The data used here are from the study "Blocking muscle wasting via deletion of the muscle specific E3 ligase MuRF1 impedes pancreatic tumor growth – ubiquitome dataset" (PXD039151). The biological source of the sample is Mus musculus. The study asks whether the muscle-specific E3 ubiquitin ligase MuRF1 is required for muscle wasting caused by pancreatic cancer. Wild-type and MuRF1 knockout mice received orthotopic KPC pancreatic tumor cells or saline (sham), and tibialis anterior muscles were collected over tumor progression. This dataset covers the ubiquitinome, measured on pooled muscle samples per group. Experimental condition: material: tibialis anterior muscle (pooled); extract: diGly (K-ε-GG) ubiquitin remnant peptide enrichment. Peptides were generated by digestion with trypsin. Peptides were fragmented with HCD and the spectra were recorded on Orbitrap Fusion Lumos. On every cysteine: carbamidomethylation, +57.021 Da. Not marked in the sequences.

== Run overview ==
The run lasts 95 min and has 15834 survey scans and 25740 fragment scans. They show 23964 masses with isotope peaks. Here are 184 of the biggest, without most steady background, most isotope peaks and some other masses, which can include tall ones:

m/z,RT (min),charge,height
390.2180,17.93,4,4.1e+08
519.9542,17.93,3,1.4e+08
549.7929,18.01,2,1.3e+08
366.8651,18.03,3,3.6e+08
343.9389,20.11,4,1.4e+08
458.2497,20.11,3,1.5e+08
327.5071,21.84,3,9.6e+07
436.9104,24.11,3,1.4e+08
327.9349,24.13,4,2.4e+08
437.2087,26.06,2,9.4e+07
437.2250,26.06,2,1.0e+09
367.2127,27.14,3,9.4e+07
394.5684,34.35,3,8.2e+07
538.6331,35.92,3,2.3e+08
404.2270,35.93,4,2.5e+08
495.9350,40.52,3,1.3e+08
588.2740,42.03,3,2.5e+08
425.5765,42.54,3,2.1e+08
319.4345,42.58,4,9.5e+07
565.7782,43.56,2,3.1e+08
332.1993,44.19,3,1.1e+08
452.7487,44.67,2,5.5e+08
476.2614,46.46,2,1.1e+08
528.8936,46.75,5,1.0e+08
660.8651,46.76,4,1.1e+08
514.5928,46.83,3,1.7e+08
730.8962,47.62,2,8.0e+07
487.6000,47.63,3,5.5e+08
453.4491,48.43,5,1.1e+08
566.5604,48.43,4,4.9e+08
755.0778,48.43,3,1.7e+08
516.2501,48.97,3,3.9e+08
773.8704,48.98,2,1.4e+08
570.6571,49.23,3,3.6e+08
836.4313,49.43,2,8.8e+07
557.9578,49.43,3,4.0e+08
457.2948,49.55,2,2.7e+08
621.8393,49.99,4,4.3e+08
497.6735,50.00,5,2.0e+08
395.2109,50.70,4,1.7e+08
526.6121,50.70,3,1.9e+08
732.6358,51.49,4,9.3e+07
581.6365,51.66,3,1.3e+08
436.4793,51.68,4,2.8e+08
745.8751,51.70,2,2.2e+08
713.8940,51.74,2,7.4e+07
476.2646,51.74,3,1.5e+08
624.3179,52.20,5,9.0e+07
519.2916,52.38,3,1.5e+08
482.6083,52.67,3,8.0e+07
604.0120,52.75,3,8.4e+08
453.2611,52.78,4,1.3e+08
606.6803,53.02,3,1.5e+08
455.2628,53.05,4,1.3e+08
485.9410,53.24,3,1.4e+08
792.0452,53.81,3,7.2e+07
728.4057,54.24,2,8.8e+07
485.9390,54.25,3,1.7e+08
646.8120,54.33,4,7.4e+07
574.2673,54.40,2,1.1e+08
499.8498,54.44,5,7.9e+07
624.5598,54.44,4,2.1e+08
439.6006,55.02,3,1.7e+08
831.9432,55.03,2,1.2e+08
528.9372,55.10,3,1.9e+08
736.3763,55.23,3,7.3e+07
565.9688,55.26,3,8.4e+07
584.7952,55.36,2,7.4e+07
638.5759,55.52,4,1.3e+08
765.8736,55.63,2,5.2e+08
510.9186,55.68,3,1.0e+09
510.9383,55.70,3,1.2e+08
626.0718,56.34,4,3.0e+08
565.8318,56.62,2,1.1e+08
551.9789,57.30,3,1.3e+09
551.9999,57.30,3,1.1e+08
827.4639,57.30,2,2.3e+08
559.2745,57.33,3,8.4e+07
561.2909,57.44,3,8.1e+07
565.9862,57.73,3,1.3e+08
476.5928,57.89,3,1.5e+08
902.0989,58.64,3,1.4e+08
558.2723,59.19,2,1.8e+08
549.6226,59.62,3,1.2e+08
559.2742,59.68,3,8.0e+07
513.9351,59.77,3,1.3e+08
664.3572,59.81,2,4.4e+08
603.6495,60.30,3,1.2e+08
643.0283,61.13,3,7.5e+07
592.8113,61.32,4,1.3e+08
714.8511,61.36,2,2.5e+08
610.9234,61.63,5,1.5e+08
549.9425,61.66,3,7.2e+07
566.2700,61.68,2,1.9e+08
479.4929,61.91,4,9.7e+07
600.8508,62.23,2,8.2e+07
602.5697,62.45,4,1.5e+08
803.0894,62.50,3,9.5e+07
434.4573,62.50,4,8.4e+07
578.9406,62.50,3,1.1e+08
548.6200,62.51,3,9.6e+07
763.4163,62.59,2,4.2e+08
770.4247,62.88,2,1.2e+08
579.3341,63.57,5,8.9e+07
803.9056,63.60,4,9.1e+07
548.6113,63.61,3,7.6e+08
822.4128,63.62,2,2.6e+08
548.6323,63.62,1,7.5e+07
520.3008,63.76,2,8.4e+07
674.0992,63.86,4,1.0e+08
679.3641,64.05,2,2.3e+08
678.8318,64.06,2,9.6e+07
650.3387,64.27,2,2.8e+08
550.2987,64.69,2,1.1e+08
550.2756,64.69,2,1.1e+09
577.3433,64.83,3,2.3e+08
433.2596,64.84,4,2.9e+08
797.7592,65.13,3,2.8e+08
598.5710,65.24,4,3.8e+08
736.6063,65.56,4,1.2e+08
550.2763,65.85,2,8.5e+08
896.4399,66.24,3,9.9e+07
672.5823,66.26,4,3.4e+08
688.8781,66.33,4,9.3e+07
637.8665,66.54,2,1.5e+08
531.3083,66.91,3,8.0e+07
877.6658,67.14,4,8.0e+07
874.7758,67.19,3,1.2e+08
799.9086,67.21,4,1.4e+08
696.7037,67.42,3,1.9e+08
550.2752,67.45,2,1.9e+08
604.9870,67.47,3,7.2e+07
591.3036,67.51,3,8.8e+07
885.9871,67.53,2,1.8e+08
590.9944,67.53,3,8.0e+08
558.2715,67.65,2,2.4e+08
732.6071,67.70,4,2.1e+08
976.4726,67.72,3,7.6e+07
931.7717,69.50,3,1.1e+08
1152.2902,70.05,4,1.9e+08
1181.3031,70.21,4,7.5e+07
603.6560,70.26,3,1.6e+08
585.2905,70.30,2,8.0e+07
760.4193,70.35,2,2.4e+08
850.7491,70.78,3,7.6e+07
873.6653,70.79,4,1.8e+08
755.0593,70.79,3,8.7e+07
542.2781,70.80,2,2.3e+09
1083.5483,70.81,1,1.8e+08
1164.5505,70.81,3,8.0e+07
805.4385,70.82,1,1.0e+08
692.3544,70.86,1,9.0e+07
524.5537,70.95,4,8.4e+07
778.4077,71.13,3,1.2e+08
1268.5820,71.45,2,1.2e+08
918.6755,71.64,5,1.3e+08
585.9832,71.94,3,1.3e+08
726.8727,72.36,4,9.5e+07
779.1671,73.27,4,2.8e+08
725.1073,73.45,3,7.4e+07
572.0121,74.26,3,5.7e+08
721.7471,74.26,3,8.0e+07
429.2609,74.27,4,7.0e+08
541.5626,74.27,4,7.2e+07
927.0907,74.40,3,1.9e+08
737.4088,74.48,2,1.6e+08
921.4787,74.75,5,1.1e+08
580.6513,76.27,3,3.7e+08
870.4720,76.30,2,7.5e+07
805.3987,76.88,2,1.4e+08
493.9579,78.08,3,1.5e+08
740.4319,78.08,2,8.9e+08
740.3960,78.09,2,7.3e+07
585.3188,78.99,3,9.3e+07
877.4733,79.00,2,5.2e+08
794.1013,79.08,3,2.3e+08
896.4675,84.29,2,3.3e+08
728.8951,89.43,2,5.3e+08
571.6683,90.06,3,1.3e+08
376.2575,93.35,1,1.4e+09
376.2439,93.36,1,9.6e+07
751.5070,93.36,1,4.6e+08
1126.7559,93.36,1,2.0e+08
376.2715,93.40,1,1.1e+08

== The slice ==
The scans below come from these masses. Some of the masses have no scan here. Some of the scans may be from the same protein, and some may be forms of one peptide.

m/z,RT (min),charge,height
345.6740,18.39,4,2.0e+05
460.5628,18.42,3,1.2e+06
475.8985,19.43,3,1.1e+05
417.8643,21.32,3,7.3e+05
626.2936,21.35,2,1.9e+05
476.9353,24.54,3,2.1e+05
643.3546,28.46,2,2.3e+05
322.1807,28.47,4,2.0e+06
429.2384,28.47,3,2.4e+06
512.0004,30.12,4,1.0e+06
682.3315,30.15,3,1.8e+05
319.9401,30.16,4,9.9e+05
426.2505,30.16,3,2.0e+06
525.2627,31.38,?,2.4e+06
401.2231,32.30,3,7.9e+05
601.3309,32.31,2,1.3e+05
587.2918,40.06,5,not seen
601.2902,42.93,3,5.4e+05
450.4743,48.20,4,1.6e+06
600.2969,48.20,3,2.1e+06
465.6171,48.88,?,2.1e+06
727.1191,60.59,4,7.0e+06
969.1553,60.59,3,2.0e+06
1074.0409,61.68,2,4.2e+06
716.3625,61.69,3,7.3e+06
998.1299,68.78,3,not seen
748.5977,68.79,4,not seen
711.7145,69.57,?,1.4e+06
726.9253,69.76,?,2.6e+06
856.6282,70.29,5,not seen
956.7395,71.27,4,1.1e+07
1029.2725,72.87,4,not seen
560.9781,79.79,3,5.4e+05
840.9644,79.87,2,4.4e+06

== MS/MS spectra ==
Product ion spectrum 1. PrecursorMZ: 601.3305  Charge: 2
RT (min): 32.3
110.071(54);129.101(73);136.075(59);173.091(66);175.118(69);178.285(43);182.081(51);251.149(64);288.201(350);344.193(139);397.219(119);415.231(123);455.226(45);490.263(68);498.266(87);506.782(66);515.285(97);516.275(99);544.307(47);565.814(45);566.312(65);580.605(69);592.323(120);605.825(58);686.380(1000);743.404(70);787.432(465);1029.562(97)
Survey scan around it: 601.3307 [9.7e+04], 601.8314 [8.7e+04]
Putative peptide: ATK(+114.04)TPVSDLR (confidence 0.99)
Peak labels:
y(6)	686.380
y(7)	787.432
y(2)	288.201
internal-TK(+114.04)	344.193
b(3)	415.231
precursor-18^2	592.323
b(3)-18	397.219
b(4)	516.275
y(8)	1029.562
y(8)^2	515.285
b(4)-18	498.266
y(1)	175.118
y(4)	490.263
b(2)	173.091
y(9)^2	565.814

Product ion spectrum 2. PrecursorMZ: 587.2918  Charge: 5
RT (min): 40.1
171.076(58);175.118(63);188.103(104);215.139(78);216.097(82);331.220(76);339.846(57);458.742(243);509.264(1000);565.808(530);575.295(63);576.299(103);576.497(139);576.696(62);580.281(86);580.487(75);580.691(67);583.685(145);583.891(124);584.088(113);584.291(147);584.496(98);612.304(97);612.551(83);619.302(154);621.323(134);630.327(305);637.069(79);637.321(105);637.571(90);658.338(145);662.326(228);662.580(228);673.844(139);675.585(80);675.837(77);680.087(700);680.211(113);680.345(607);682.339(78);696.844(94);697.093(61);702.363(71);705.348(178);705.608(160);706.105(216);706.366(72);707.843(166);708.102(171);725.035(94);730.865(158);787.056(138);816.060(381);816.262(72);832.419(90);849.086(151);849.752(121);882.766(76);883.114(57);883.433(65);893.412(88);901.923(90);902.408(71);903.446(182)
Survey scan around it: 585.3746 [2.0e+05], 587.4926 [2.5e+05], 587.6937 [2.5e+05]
Putative peptide: NTATVSWKRPTDDGGSEITGYHVERR (confidence 0.99)
Peak labels:
y(8)^2	509.264
y(9)^2	565.808
y(21)^3	816.060
y(10)^2	630.327
y(7)^2	458.742
y(13)^2	730.865
y(22)^3	849.086
precursor-17^5 13C2	584.291
precursor-18^5	583.685
y(11)^2	673.844
y(20)^3	787.056
y(10)-18^2	621.323
precursor-17^5	583.891
precursor-17^5 13C	584.088
a(2)	188.103
precursor-17^5 13C3	584.496
y(19)^3	725.035
b(17)^2	901.923
b(17)-17^2	893.412
b(2)	216.097
y(18)^3	682.339
internal-IT	215.139
y(2)	331.220
y(23)^3	882.766
y(12)^2	702.363
y(1)	175.118
y(8)^3	339.846

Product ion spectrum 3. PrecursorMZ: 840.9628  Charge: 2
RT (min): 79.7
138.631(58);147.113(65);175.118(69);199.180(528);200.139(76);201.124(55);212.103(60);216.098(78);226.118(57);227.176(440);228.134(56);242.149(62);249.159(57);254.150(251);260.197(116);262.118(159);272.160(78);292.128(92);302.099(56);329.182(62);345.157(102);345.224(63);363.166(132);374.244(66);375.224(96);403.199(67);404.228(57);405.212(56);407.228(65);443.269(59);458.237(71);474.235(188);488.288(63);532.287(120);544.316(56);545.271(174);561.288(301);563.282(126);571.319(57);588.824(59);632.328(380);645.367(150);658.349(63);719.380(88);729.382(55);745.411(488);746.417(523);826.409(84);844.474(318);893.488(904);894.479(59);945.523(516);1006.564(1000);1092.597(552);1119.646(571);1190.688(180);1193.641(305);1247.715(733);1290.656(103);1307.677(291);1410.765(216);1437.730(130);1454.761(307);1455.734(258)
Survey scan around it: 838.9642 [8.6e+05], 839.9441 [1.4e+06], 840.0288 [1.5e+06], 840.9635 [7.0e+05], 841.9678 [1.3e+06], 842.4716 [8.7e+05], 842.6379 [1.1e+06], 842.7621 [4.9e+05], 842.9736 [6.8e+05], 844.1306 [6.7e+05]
Putative peptide: LLFNTFTVLAGEDLK (confidence 0.99)
Peak labels:
y(10)	1092.597
a(2)	199.180
y(9)	945.523
y(7)	745.411
b(2)	227.176
y(6)	632.328
y(8)	844.474
y(13)	1454.761
y(11)	1193.641
y(5)	561.288
y(12)	1307.677
internal-FN	262.118
internal-FNT	363.166
y(13)-17	1437.730
y(2)	260.197
y(12)-17	1290.656
internal-FNT-18	345.157
y(3)	375.224
b(6)-17	719.380
internal-NT	216.098
b(3)	374.244
y(1)	147.113
b(4)	488.288
internal-LAG	242.149
b(5)-18	571.319
internal-GED	302.099
internal-TV	201.124
Another precursor seems to contribute: ASLYGAILFTLQQTR [z=2] - y(1) 175.118, b(3) 272.160, y(3) 404.228, y(4) 532.287, b(6) 563.282, y(5) 645.367, y(6) 746.417, y(7) 893.488, y(8) 1006.564, y(9) 1119.646, y(10) 1190.688, y(11) 1247.715

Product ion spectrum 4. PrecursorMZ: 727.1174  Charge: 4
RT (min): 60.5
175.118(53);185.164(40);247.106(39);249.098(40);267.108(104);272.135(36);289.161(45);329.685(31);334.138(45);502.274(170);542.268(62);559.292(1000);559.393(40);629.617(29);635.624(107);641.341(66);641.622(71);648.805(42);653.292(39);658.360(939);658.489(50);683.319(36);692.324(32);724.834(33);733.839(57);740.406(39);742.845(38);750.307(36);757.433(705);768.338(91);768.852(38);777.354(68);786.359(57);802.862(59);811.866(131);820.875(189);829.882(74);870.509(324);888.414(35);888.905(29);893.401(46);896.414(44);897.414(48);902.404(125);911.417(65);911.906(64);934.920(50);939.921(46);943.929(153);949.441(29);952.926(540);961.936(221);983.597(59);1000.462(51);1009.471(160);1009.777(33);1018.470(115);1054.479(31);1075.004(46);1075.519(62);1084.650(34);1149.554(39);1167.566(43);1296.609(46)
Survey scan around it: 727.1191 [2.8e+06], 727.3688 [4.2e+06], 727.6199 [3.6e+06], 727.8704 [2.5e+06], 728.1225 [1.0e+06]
Putative peptide: EHGESLDKASIESTSSYTLLVVGNVNR (confidence 0.99)
Peak labels:
y(5)	559.292
y(6)	658.360
y(7)	757.433
b(18)-18^2	952.926
y(8)	870.509
b(18)^2	961.936
b(16)-18^2	820.875
y(4)	502.274
b(19)-18^2	1009.471
b(17)-18^2	902.404
b(19)^2	1018.470
b(2)	267.108
b(16)^2	829.882
b(18)^3	641.622
b(15)-18^2	777.354
y(6)-17	641.341
b(17)^2	911.417
y(5)-17	542.268
y(9)	983.597
b(14)-18^2	733.839
b(15)^2	786.359
y(1)	175.118
b(8) 13C	897.414
b(20)^2	1075.004
b(12)	1296.609
y(2)	289.161
b(8)	896.414
b(11)	1167.566
b(12)^2	648.805
b(2)-18	249.098
y(7)-17	740.406
b(6)	653.292
b(11)-18	1149.554
b(14)^2	742.845
b(13)-18^2	683.319
y(2)-17	272.135
b(7)-18	750.307
y(10)	1084.650
b(13)^2	692.324
b(10)	1054.479
y(6)^2	329.685
b(9)-18	949.441

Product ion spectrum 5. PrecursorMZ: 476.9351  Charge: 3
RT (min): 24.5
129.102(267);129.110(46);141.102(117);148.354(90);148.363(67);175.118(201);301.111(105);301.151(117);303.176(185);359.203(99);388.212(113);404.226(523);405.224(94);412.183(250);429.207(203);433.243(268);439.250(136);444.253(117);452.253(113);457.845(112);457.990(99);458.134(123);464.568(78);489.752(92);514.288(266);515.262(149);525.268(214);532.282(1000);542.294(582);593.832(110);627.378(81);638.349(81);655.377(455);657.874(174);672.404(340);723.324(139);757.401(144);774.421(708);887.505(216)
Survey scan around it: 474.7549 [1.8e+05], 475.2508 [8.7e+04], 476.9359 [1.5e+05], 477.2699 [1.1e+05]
Putative peptide: KGDQILK(+114.04)QTQR (confidence 0.99)
Peak labels:
y(4)	532.282
y(5)	774.421
b(5)	542.294
y(3)	404.226
b(6)	655.377
b(4)-17	412.183
y(6)	887.505
b(5)-17	525.268
b(4)	429.207
y(1)	175.118
y(2)	303.176
y(4)-17	515.262
y(5)-17	757.401
y(6)^2	444.253
b(3)	301.151
a(6)	627.378
b(6)-17	638.349

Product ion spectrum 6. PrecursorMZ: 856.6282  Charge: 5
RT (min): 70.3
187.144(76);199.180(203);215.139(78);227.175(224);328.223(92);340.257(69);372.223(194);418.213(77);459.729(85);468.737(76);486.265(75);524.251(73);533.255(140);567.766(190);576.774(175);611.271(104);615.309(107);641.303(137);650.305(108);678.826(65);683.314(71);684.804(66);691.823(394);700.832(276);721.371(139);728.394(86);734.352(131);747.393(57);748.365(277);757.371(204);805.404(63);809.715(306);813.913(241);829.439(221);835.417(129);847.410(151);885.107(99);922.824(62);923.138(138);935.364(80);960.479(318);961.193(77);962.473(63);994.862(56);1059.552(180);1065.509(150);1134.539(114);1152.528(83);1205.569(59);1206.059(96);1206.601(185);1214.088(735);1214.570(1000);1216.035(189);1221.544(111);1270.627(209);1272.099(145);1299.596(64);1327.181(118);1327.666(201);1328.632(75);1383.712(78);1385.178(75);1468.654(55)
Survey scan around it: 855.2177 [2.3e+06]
Putative peptide: HRANIENTESFTLLIIPECNRYDTGKFVMTIENPAGK (confidence 0.99)
Peak labels:
y(21)^2	1214.088
b(12)-18^2	691.823
y(9)	960.479
y(21)^3	809.715
b(13)-18^2	748.365
b(12)^2	700.832
b(14)^2	813.913
internal-LL	227.175
y(8)	829.439
y(22)^2	1270.627
b(13)^2	757.371
internal-LL-28	199.180
b(22)-18^2	1327.666
y(4)	372.223
b(10)-18^2	567.766
y(11)	1206.601
y(10)	1059.552
b(10)^2	576.774
y(22)^3	847.410
b(9)	1065.509
b(9)^2	533.255
b(6)	721.371
b(11)-18^2	641.303
y(19)^3	734.352
b(7)	835.417
b(10)-18	1134.539
b(11)^2	650.305
y(6)	615.309
y(23)^3	885.107
internal-TLL	328.223
y(7)	728.394
b(8)-18^2	459.729
b(10)	1152.528
internal-TL	215.139
y(24)^2	1383.712
b(7)^2	418.213
internal-TL-28	187.144
b(8)^2	468.737
b(23)-18^2	1385.178
y(5)	486.265
b(9)-18^2	524.251
internal-LLI	340.257
b(11)	1299.596
b(14)-17^2	805.404
y(21)-17^2	1205.569

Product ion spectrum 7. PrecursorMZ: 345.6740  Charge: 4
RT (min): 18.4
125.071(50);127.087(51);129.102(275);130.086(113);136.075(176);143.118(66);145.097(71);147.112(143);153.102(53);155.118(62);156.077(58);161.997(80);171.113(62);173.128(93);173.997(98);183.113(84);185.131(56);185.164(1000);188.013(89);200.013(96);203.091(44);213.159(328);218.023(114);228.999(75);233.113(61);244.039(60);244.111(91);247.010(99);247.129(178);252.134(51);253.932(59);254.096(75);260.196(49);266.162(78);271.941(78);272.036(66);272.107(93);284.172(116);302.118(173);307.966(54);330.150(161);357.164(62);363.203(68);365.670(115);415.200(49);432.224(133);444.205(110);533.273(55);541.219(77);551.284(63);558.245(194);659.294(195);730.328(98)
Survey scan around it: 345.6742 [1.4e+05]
Putative peptide: KAYSTVATNCHK (confidence 0.99)
Peak labels:
y(1)-18	129.102
y(5)	659.294
y(4)	558.245
Y immonium	136.075
y(5)^2	330.150
y(1)	147.112
b(4)-18	432.224
y(2)	284.172
y(6)^2	365.670
y(1)-17	130.086
y(3)	444.205
y(6)	730.328
y(6)^3	244.111
b(2)-17	183.113
y(2)-18	266.162
y(4)-17	541.219
b(3)	363.203
b(5)	551.284
b(5)-18	533.273
y(7)^2	415.200

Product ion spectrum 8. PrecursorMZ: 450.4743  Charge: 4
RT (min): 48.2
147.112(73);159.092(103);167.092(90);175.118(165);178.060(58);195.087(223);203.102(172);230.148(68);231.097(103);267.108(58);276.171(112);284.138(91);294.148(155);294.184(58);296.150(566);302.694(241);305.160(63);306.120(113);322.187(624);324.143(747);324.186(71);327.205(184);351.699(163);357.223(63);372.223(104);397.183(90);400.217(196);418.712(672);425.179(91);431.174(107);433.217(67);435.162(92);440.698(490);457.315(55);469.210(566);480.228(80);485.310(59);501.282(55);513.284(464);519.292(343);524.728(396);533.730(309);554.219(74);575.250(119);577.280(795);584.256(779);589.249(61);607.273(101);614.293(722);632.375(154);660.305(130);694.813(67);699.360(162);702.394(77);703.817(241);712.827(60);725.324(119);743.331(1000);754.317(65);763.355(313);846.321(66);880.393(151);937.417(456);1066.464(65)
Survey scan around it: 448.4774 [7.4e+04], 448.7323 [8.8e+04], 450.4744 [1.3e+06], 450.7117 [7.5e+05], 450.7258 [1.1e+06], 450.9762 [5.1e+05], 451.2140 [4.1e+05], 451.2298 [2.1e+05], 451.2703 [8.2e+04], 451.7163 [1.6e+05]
Putative peptide: FKVSGLTEGHEYEFR (confidence 0.99)
Peak labels:
y(5)	743.331
y(9)^2	584.256
y(4)	614.293
y(2)	322.187
y(7)^2	469.210
y(6)^2	440.698
y(7)	937.417
y(8)-18^2	524.728
b(5)	519.292
y(8)^2	533.730
y(12)-18^2	703.817
internal-GH	195.087
internal-TE-28	203.102
y(1)	175.118
b(6)	632.375
y(6)	880.393
y(11)-18^2	660.305
y(5)-18	725.324
y(9)-18^2	575.250
b(2)	276.171
internal-KVSG	372.223
internal-TE	231.097
internal-TEGH	425.179
internal-GH-28	167.092
y(3)-18	433.217
y(8)	1066.464
y(2)-17	305.160
b(3)-18	357.223
y(12)^2	712.827
internal-HE	267.108
b(5)-18	501.282

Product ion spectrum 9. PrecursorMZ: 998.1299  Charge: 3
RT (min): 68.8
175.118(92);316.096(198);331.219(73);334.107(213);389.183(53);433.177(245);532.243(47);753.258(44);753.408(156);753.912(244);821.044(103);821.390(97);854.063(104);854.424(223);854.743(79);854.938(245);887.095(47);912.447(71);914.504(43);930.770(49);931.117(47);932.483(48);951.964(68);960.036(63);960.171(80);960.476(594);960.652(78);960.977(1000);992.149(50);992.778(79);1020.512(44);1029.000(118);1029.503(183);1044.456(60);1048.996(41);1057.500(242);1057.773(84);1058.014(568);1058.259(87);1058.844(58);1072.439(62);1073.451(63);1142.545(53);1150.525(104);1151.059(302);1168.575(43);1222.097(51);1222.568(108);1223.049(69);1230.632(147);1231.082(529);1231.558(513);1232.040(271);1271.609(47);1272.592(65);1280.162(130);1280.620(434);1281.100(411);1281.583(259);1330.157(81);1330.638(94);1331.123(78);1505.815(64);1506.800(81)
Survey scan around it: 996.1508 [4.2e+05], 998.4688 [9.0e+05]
Putative peptide: DSMVVCWGHPDSDGGSEIIN(+0.98)YIVERR (confidence 0.60)
Peak labels:
y(17)^2	960.977
y(19)^2	1058.014
y(21)^2	1231.082
y(22)^2	1280.620
y(20)^2	1151.059
y(15)^2	854.938
b(4)	433.177
y(13)^2	753.912
b(3)	334.107
b(3)-18	316.096
y(18)^2	1029.503
y(21)-17^2	1222.568
y(1)	175.118
y(13)	1506.800
y(23)^2	1330.157
y(2)	331.219
y(16)^2	912.447
y(17)-18^2	951.964
b(9) 13C	1073.451
b(9)	1072.439
y(20)-17^2	1142.545
y(24)^3	930.770
y(7)-18	932.483
b(5)	532.243
y(23)^3	887.095
y(22)-18^2	1271.609
y(18)-18^2	1020.512
y(19)-18^2	1048.996

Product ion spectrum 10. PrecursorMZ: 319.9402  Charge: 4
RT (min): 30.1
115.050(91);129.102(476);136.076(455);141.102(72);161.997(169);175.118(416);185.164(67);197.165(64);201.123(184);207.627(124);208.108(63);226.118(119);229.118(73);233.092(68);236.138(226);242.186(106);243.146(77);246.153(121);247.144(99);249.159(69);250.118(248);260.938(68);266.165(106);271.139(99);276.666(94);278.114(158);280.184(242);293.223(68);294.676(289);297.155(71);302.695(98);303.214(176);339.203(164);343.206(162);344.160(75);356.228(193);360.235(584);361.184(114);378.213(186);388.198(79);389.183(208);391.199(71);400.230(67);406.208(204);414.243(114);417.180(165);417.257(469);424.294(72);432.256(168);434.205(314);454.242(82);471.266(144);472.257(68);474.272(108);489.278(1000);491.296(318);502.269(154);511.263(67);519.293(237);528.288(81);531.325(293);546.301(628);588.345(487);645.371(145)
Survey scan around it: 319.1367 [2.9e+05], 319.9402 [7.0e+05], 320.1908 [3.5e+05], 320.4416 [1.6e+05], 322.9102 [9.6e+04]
Putative peptide: IKNYIVEK(+114.04)R (confidence 0.99)
Peak labels:
y(3)	546.301
y(2)	417.257
Y immonium	136.076
y(1)	175.118
a(4)	491.296
b(4)	519.293
internal-KNY	406.208
b(3)	356.228
b(3)-17	339.203
b(4)-17	502.269
y(4)	645.371
b(2)	242.186
y(3)-18	528.288
internal-NYI	391.199
y(2)-17	400.230

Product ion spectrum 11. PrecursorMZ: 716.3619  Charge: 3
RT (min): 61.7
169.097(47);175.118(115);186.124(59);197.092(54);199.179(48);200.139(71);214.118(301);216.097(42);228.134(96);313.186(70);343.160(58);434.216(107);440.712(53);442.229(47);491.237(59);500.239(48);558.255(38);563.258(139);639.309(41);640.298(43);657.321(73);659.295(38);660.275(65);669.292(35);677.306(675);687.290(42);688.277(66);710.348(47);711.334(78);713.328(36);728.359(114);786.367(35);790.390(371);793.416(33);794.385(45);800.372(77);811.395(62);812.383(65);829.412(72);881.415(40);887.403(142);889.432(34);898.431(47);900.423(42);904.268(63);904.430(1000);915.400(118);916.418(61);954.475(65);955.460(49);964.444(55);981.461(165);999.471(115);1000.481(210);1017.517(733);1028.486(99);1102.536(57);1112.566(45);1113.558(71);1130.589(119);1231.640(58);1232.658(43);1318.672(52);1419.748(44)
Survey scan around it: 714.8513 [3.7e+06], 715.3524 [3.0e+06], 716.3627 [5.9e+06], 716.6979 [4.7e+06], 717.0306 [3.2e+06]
Putative peptide: VNVENTATSTILNINECVR (confidence 0.99)
Peak labels:
y(7)	904.430
y(8)	1017.517
y(5)	677.306
y(6)	790.390
b(2)	214.118
y(8)-17	1000.481
y(7)-17	887.403
y(4)	563.258
b(11)	1130.589
y(1)	175.118
b(10)-18	999.471
b(7)	728.359
y(3)	434.216
internal-LN	228.134
b(7)-17	711.334
b(6)	657.321
b(8)	829.412
b(11)-17	1113.558
internal-LN-28	200.139
b(3)	313.186
y(5)-17	660.275
b(8)-17	812.383
b(8)-18	811.395
a(2)	186.124
internal-NVE	343.160
y(10)	1231.640
b(2)-17	197.092
y(11)	1318.672
b(4)	442.229
precursor-18^3	710.348
b(9)-18	898.431
b(11)-18	1112.566
y(12)	1419.748
b(6)-17	640.298
internal-NT	216.097
b(6)-18	639.309
y(5)-18	659.295

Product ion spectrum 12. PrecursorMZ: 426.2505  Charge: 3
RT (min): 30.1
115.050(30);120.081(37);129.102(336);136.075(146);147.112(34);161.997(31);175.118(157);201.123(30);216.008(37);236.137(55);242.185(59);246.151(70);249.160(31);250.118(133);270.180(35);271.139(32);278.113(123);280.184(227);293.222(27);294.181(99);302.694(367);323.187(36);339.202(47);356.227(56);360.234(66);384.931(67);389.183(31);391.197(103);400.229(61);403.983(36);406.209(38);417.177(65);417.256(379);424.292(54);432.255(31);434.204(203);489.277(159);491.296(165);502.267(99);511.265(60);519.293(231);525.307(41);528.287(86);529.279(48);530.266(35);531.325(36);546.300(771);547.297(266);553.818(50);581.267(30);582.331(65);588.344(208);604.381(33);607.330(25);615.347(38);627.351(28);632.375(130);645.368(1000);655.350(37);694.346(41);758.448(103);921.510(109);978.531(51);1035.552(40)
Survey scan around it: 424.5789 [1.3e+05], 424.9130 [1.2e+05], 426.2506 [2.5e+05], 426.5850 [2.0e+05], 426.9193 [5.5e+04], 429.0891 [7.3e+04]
Same neutral mass as scan 10, at another charge and at about the same time. Recurring here: that scan's b(2), b(3), b(4), y(1), y(2), y(3) and y(4).
Putative peptide: IKNYIVEK(+114.04)R (confidence 0.99)
Peak labels:
y(4)	645.368
y(3)	546.300
y(2)	417.256
b(4)	519.293
a(4)	491.296
y(1)	175.118
Y immonium	136.075
internal-NY-28	250.118
b(5)	632.375
internal-NY	278.113
y(6)	921.510
y(5)	758.448
internal-NYI	391.197
b(4)-17	502.267
y(3)-18	528.287
y(8)^2	582.331
y(2)-17	400.229
b(2)	242.185
b(3)	356.227
y(3)-17	529.279
b(3)-17	339.202
y(7)	1035.552
b(5)-17	615.347
internal-KNY	406.209
y(4)^2	323.187
a(5)	604.381
y(4)-18	627.351

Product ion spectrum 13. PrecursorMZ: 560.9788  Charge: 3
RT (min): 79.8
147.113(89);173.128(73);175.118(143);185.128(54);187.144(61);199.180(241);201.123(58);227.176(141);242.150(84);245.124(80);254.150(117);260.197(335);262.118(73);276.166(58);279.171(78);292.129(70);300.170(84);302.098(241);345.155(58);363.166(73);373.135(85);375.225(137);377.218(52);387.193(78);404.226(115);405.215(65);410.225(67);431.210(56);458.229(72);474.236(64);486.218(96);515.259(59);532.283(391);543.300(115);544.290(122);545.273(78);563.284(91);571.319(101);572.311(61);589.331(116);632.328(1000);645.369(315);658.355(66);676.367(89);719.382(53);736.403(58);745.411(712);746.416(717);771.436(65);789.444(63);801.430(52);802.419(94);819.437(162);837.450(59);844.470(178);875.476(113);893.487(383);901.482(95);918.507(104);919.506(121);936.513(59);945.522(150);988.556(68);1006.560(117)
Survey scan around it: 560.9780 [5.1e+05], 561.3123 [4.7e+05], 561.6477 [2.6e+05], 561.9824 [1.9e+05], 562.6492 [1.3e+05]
Same neutral mass as scan 3, in a different charge state and at about the same time. Shared peaks include that scan's b(2), y(1), y(2), y(3), y(6), y(7), y(8) and y(9).
Putative peptide: LLFNTFTVLAGEDLK (confidence 0.99)
Peak labels:
y(6)	632.328
y(7)	745.411
y(2)	260.197
a(2)	199.180
internal-GED	302.098
y(8)	844.470
b(7)-18	819.437
y(9)	945.522
b(2)	227.176
y(3)	375.225
b(8)-17	919.506
b(5)	589.331
b(8)-18	918.507
b(5)-18	571.319
y(1)	147.113
internal-AGED	373.135
internal-LAG	242.150
internal-FNT	363.166
internal-FN	262.118
internal-TV-28	173.128
b(5)-17	572.311
b(7)	837.450
b(8)	936.513
internal-FNT-18	345.155
b(6)	736.403
internal-TV	201.123
internal-LA	185.128
b(6)-17	719.382
Another precursor seems to contribute: ASLYGAILFTLQQTR [z=3] - y(1) 175.118, y(2) 276.166, y(3) 404.226, y(4) 532.283, b(6) 563.284, y(5) 645.369, b(7) 676.367, y(6) 746.416, b(8) 789.444, y(7) 893.487, y(8) 1006.560

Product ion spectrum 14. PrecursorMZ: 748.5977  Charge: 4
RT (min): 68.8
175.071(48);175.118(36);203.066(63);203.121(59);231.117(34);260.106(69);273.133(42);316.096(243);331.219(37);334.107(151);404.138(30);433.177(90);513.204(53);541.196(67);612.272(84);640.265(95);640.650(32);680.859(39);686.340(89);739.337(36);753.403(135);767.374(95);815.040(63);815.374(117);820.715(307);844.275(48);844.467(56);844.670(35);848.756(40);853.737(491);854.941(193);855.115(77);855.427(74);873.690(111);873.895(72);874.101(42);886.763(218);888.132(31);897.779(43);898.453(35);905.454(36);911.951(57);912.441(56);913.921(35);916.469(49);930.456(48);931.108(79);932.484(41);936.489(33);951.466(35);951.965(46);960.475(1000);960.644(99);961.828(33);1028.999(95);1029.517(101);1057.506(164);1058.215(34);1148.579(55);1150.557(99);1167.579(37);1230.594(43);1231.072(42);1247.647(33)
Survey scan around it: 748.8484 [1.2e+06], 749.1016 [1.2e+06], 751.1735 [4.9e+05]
Putative peptide: DSMVVCWGHPDSDGGSEIINYIVERR (confidence 0.90)
Peak labels:
y(17)^2	960.475
y(22)^3	853.737
y(21)^3	820.715
b(3)-18	316.096
y(23)^3	886.763
y(19)^2	1057.506
b(3)	334.107
y(13)^2	753.403
y(20)^2	1150.557
y(20)^3	767.374
y(18)^2	1028.999
b(4)	433.177
y(18)^3	686.340
internal-VC	260.106
internal-CWGH	541.196
b(2)	203.066
internal-MV-28	203.121
y(16)^2	911.951
y(24)^3	930.456
a(2)	175.071
y(17)-17^2	951.965
y(7)-17	932.484
y(2)	331.219
y(1)	175.118
y(17)-18^2	951.466
internal-MV	231.117
y(17)^3	640.650
internal-CWG	404.138

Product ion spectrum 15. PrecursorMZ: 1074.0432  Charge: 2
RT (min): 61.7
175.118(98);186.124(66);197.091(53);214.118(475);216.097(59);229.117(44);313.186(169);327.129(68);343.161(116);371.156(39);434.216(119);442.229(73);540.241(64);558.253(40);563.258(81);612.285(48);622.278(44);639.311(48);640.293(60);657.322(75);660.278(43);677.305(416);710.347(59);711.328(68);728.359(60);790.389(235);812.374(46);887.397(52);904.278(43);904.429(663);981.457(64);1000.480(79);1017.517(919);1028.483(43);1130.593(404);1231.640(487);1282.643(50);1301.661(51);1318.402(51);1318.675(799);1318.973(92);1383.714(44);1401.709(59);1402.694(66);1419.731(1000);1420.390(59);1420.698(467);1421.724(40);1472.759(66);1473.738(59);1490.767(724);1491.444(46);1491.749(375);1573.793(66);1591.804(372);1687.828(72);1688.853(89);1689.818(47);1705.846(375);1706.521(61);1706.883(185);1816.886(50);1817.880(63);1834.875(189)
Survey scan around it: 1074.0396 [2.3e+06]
Same neutral mass as scan 11, in a different charge state and at about the same time. Recurring here: scan 11's y(4), y(5), y(6), y(7), y(8), y(10), y(11) and y(12).
Putative peptide: VNVENTATSTILNINECVR (confidence 0.99)
Peak labels:
y(12)	1419.731
y(8)	1017.517
y(11)	1318.675
y(13)	1490.767
y(7)	904.429
y(10)	1231.640
b(2)	214.118
y(5)	677.305
y(9)	1130.593
y(15)	1705.846
y(14)	1591.804
y(6)	790.389
y(16)	1834.875
b(3)	313.186
y(3)	434.216
internal-NVE	343.161
y(1)	175.118
y(4)	563.258
y(8)-17	1000.480
b(6)	657.322
b(4)	442.229
y(15)-18	1687.828
b(7)-17	711.328
y(14)-18	1573.793
a(2)	186.124
y(13)-18	1472.759
y(12)-17	1402.694
y(16)-17	1817.880
b(6)-17	640.293
b(7)	728.359
internal-NT	216.097
y(12)-18	1401.709
b(7)-18	710.347
y(13)-17	1473.738
b(2)-17	197.091
y(7)-17	887.397
y(11)-17	1301.661
y(16)-18	1816.886
b(6)-18	639.311
b(8)-17	812.374
internal-VE	229.117
y(5)-17	660.278

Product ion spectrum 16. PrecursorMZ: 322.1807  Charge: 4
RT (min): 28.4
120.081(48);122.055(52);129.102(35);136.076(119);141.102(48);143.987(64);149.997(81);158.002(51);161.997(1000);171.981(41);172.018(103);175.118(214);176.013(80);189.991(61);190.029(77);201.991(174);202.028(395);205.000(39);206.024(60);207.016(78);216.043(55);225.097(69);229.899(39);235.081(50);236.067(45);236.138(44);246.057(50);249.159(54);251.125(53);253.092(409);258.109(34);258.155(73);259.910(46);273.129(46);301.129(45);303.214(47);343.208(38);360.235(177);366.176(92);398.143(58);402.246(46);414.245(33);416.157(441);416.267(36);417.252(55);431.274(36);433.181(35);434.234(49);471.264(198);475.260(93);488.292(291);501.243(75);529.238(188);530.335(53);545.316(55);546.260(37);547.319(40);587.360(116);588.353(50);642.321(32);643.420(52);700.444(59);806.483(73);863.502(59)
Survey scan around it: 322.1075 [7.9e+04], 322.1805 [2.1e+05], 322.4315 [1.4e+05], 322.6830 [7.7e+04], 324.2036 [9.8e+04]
Putative peptide: IDHYIVQK(+114.04)R (confidence 0.90)
Peak labels:
y(1)	175.118
b(4)	529.238
Y immonium	136.076
b(3)	366.176
a(4)	501.243
y(3)	545.316
y(2)	417.252
b(5)	642.321

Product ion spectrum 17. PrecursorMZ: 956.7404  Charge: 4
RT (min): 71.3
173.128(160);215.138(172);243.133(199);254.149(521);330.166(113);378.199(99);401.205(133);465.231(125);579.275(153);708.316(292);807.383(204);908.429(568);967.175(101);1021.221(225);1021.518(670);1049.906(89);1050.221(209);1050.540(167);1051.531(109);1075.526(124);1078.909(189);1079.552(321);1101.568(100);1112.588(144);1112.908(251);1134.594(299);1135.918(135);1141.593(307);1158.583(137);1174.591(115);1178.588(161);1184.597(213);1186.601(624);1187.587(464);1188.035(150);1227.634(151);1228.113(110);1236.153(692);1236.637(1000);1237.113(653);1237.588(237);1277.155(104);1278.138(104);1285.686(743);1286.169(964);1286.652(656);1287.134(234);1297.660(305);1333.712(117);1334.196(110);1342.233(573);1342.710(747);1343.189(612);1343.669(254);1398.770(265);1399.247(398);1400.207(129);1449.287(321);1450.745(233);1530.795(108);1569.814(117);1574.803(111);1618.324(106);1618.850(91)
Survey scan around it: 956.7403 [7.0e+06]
Putative peptide: ASIESTSSYTLLVVGNVNRFDSGKYILTVENSSGSK as its M+1 isotope (confidence 0.85); ASIESTSSYTLLVVGN(+0.98)VNRFDSGKYILTVENSSGSK (confidence 0.10)
The extra dalton could be deamidation or an isotope peak.
Peak labels (first sequence):
y(24)^2	1285.686
y(23)^2	1236.153
y(10)	1021.518
y(22)^2	1186.601
y(25)^2	1342.233
y(9)	908.429
b(3)-18	254.149
y(27)^2	1449.287
y(32)^3	1141.593
y(12)	1297.660
y(11)	1134.594
y(7)	708.316
y(26)^2	1398.770
y(33)^3	1184.597
y(8)	807.383
internal-IE	243.133
y(30)^3	1078.909
internal-TL	215.138
y(6)	579.275
y(23)-17^2	1227.634
y(31)^3	1112.588
b(4)	401.205
y(5)	465.231
y(15)	1569.814
y(25)-17^2	1333.712
internal-SIE	330.166
y(19)^2	1051.531
y(28)^2	1530.795
y(24)-17^2	1277.155
y(4)	378.199

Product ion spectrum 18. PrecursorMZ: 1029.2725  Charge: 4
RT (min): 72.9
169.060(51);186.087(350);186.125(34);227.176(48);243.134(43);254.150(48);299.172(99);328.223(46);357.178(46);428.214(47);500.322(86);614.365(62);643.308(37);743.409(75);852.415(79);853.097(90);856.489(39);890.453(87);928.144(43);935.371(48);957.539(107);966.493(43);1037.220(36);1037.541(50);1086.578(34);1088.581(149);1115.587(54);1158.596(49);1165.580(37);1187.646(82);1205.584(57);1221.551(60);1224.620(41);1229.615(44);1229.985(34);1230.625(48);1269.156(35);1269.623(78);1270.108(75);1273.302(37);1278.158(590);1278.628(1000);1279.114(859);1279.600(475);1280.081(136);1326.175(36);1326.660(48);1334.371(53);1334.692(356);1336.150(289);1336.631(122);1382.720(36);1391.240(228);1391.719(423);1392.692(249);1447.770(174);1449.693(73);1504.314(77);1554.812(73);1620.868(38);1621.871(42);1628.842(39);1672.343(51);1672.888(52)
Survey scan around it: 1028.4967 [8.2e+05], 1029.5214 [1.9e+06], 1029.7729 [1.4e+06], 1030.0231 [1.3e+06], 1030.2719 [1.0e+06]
Putative peptide: ANIENTESFTLLIIPECNRYDTGKFVMTIENPAGKK (confidence 0.99)
Peak labels:
y(12)	1334.692
b(2)	186.087
y(25)^2	1447.770
y(10)	1088.581
y(9)	957.539
b(3)	299.172
y(5)	500.322
y(11)	1187.646
y(22)^3	852.415
y(22)-17^2	1269.623
y(26)^2	1504.314
y(7)	743.409
y(27)^2	1554.812
y(6)	614.365
b(31)^3	1205.584
b(2)-17	169.060
b(23)^2	1326.660
b(4)	428.214
internal-TLL	328.223
internal-NIE	357.178
y(21)^2	1229.615
y(15) 13C	1621.871
y(8)	856.489
y(15)	1620.868
b(6)	643.308
y(24)-17^2	1382.720
y(23)-17^2	1326.175

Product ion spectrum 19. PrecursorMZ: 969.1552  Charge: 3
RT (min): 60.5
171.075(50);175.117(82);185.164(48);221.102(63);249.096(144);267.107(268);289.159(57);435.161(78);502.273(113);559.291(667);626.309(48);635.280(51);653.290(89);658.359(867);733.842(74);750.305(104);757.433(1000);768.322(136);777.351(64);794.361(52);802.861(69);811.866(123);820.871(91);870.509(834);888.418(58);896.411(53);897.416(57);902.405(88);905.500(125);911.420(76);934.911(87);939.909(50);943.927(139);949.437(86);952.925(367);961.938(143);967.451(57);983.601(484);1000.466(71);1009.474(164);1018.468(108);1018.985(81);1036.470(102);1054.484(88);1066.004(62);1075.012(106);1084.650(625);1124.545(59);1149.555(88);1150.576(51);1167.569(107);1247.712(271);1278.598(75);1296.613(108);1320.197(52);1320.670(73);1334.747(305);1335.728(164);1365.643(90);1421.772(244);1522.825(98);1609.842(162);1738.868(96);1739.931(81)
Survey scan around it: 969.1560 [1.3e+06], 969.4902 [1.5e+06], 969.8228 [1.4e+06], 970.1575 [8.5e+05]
Same neutral mass as scan 4, at another charge and at about the same time. Recurring here: scan 4's y(2), y(4), y(5), y(6), y(7), y(8), y(9) and y(10).
Putative peptide: EHGESLDKASIESTSSYTLLVVGNVNR (confidence 0.99)
Peak labels:
y(7)	757.433
y(6)	658.359
y(8)	870.509
y(5)	559.291
y(10)	1084.650
y(9)	983.601
b(18)-18^2	952.925
y(12)	1334.747
y(11)	1247.712
b(2)	267.107
y(13)	1421.772
b(19)-18^2	1009.474
y(15)	1609.842
b(2)-18	249.096
b(18)^2	961.938
b(7)	768.322
y(4)	502.273
b(19)^2	1018.468
b(12)	1296.613
b(11)	1167.569
b(20)^2	1075.012
b(7)-18	750.305
b(10)-18	1036.470
y(14)	1522.825
y(16)	1738.868
b(16)-18^2	820.871
b(13)-18	1365.643
b(6)	653.290
b(10)	1054.484
b(11)-18	1149.555
b(17)-18^2	902.405
b(9)-18	949.437
y(1)	175.117
b(4)-18	435.161
b(17)^2	911.420
b(12)-18	1278.598
b(14)-18^2	733.842
b(15)-18^2	777.351
b(20)-18^2	1066.004
b(21)^2	1124.545
b(8) 13C	897.416
y(2)	289.159
b(9)	967.451
b(8)	896.411
y(25)^2	1320.197
b(6)-18	635.280

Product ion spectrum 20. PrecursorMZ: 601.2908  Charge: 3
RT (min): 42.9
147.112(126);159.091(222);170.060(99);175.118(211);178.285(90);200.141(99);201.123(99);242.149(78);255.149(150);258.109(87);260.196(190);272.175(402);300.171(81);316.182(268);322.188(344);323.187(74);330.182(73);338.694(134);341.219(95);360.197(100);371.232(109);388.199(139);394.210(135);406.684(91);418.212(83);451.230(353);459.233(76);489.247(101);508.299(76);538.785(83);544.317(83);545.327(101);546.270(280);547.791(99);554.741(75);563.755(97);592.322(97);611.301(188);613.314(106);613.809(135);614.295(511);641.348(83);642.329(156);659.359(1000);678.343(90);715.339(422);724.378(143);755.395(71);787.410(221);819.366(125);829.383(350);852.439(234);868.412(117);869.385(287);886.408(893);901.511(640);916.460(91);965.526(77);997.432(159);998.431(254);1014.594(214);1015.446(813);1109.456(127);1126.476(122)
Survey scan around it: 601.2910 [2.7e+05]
Putative peptide: CKVTGLQEGNTYEFR (confidence 0.99)
Peak labels:
b(6)	659.359
y(7)	886.408
y(8)	1015.446
y(4)	614.295
y(5)	715.339
y(3)	451.230
y(6)	829.383
y(2)	322.188
y(7)-17	869.385
b(5)	546.270
y(8)-17	998.431
b(7)	787.410
y(1)	175.118
y(8)-18	997.432
b(6)-17	642.329
b(3)	388.199
b(7)^2	394.210
y(9)-17	1126.476
b(4)	489.247
internal-VT	201.123
y(6)-17^2	406.684
b(8)	916.460
internal-QE	258.109
b(6)-18	641.348
internal-LQ	242.149
b(6)^2	330.182

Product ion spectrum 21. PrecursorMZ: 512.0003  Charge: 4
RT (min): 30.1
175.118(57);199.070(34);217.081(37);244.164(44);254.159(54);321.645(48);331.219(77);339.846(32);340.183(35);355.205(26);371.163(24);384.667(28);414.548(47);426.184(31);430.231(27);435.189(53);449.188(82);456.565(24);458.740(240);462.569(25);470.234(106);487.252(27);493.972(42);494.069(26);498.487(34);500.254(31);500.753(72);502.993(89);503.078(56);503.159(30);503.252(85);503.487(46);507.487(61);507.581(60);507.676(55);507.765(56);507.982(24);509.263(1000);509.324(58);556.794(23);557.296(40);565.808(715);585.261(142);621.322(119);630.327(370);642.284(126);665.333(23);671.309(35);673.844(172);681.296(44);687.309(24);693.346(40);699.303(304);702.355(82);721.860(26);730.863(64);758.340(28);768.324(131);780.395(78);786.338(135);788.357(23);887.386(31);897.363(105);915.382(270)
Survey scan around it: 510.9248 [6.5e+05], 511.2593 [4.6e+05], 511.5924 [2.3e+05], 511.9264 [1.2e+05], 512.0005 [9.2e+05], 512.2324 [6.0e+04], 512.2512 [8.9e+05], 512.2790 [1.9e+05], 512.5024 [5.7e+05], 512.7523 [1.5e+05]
Against scan 2, the neutral mass is about 887.45 Da lighter. Shared peaks include scan 2's y(7)^2, y(8)^2, y(8)^3, y(9)^2, y(10)^2, y(11)^2, y(12)^2 and y(13)^2.
Putative peptide: RPTDDGGSEITGYHVERR (confidence 0.99)
Peak labels:
y(8)^2	509.263
y(9)^2	565.808
y(10)^2	630.327
b(7)	699.303
b(9)	915.382
y(7)^2	458.740
y(11)^2	673.844
b(5)	585.261
b(8)	786.338
b(8)-18	768.324
b(6)	642.284
y(10)-18^2	621.322
b(4)	470.234
b(9)-18	897.363
y(12)^2	702.355
b(9)-18^2	449.188
y(2)	331.219
y(8)-17^2	500.753
y(13)^2	730.863
y(1)	175.118
b(2)	254.159
b(6)^2	321.645
b(7)-18	681.296
y(9)-17^2	557.296
y(12)-18^2	693.346
internal-TD	217.081
a(7)	671.309
y(5)-17^2	340.183
internal-TD-18	199.070
y(8)^3	339.846
a(9)	887.386
y(8)-18^2	500.254
b(8)-18^2	384.667
a(8)	758.340
y(6)^2	430.231
b(3)	355.205
y(13)-18^2	721.860
y(11)-17^2	665.333
y(9)-18^2	556.794

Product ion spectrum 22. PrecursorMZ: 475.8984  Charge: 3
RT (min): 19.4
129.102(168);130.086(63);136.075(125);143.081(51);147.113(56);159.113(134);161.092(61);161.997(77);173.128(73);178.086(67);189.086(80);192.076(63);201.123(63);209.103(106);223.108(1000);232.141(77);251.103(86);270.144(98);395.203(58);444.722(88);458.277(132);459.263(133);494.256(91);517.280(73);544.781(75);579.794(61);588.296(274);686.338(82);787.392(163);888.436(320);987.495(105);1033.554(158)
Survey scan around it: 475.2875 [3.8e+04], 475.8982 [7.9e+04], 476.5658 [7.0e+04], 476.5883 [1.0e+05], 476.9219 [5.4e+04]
Putative peptide: SYSTVTTK(+114.04)CHK (confidence 0.99)
Peak labels:
a(2)	223.108
y(6)	888.436
y(9)^2	588.296
y(1)-18	129.102
y(5)	787.392
Y immonium	136.075
y(7)	987.495
y(7)^2	494.256
y(6)^2	444.722
b(2)	251.103
y(4)	686.338
internal-ST	189.086
y(8)^2	544.781
internal-TV-28	173.128
internal-TV	201.123
y(1)-17	130.086
internal-ST-28	161.092
y(1)	147.113

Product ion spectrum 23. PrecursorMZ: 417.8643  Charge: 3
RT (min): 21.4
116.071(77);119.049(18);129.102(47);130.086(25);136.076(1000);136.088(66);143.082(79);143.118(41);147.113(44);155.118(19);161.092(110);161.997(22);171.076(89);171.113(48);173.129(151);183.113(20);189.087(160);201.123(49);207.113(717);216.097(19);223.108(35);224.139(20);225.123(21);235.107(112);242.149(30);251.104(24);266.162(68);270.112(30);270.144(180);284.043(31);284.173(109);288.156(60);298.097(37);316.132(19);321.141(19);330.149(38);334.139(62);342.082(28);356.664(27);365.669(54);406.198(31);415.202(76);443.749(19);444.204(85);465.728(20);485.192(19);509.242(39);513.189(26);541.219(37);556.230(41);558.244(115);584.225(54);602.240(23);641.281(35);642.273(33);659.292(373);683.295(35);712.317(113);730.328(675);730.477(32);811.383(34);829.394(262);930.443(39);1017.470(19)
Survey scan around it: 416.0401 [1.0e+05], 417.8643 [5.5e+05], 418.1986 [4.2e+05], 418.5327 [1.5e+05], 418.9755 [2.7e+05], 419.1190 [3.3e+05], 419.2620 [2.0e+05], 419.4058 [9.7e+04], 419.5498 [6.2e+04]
Compared with scan 7, the neutral mass is about 128.10 Da lighter. Shared peaks include that scan's y(2), y(3), y(4), y(5), y(5)^2, y(6), y(6)^2 and y(7)^2. Shifted by that mass: that scan's b(3) to 235.107 (b(2) here).
Putative peptide: AYSTVATNCHK (confidence 0.99)
Peak labels:
Y immonium	136.076
a(2)	207.113
y(6)	730.328
y(5)	659.292
y(7)	829.394
internal-STV-18	270.144
internal-ST	189.087
internal-TV-28	173.129
y(4)	558.244
y(6)-18	712.317
b(2)	235.107
internal-ST-28	161.092
y(2)	284.173
internal-ST-18	171.076
y(3)	444.204
y(7)^2	415.202
y(2)-18	266.162
internal-STV	288.156
y(6)^2	365.669
internal-TV	201.123
internal-VA	171.113
y(1)-18	129.102
y(1)	147.113
internal-VA-28	143.118
y(8)	930.443
y(9)^2	509.242
y(5)^2	330.149
internal-CH	298.097
y(4)-17	541.219
y(5)-18	641.281
internal-YS-28	223.108
y(7)-18	811.383
y(5)-17	642.273
y(7)-18^2	406.198
y(6)-18^2	356.664
internal-TNCH	513.189
y(1)-17	130.086
internal-YS	251.104
internal-TV-18	183.113
y(8)^2	465.728
internal-TN	216.097
y(5)-18^2	321.141
y(9)	1017.470

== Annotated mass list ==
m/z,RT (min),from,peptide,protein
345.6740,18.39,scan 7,KAYSTVATNCHK,Ttn
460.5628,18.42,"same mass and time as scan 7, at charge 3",KAYSTVATNCHK,Ttn
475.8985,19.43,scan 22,SYSTVTTK(+114.04)CHK,Ttn
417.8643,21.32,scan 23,AYSTVATNCHK,Ttn
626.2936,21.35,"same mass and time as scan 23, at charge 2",AYSTVATNCHK,Ttn
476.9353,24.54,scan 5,KGDQILK(+114.04)QTQR,Ttn
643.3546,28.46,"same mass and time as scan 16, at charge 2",IDHYIVQK(+114.04)R,Ttn
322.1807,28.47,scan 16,IDHYIVQK(+114.04)R,Ttn
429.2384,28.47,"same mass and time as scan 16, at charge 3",IDHYIVQK(+114.04)R,Ttn
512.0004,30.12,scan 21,RPTDDGGSEITGYHVERR,Ttn
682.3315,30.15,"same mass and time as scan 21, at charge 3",RPTDDGGSEITGYHVERR,Ttn
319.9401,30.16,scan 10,IKNYIVEK(+114.04)R,Ttn
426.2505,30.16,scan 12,IKNYIVEK(+114.04)R,Ttn
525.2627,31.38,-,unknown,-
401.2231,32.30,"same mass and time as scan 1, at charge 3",ATK(+114.04)TPVSDLR,Ttn
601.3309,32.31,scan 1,ATK(+114.04)TPVSDLR,Ttn
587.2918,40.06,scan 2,NTATVSWKRPTDDGGSEITGYHVERR,Ttn
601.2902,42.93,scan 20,CKVTGLQEGNTYEFR,Ttn
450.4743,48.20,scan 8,FKVSGLTEGHEYEFR,Ttn
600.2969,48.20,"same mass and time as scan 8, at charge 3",FKVSGLTEGHEYEFR,Ttn
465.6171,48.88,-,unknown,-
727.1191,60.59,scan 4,EHGESLDKASIESTSSYTLLVVGNVNR,Ttn
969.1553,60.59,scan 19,EHGESLDKASIESTSSYTLLVVGNVNR,Ttn
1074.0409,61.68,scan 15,VNVENTATSTILNINECVR,Ttn
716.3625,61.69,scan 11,VNVENTATSTILNINECVR,Ttn
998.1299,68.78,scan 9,DSMVVCWGHPDSDGGSEIIN(+0.98)YIVERR (uncertain),"Ttn, if the peptide is right"
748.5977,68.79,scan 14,DSMVVCWGHPDSDGGSEIINYIVERR,Ttn
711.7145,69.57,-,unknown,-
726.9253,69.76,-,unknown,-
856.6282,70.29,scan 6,HRANIENTESFTLLIIPECNRYDTGKFVMTIENPAGK,Ttn
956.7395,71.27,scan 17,ASIESTSSYTLLVVGNVNRFDSGKYILTVENSSGSK as its M+1 isotope,Ttn
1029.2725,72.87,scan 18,ANIENTESFTLLIIPECNRYDTGKFVMTIENPAGKK,Ttn
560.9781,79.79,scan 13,LLFNTFTVLAGEDLK,Ttn
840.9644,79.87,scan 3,LLFNTFTVLAGEDLK,Ttn

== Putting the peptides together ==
- Scans 1, 2, 3, 4, 5, 6, 7, 8, 10, 11, 12, 13, 14, 15, 16, 17, 18, 19, 20, 21, 22 and 23: 18 peptides of Titin (Ttn, A2ASS6). These scans cover residues 22375-22400, 22410-22434, 22608-22645, 22702-22712, 22890-22919, 23376-23384, 23458-23483, 23503-23517, 23686-23729, 23772-23780, 23785-23796 and 23941-23955 of its 35213 residues. Scan 9 may belong here too.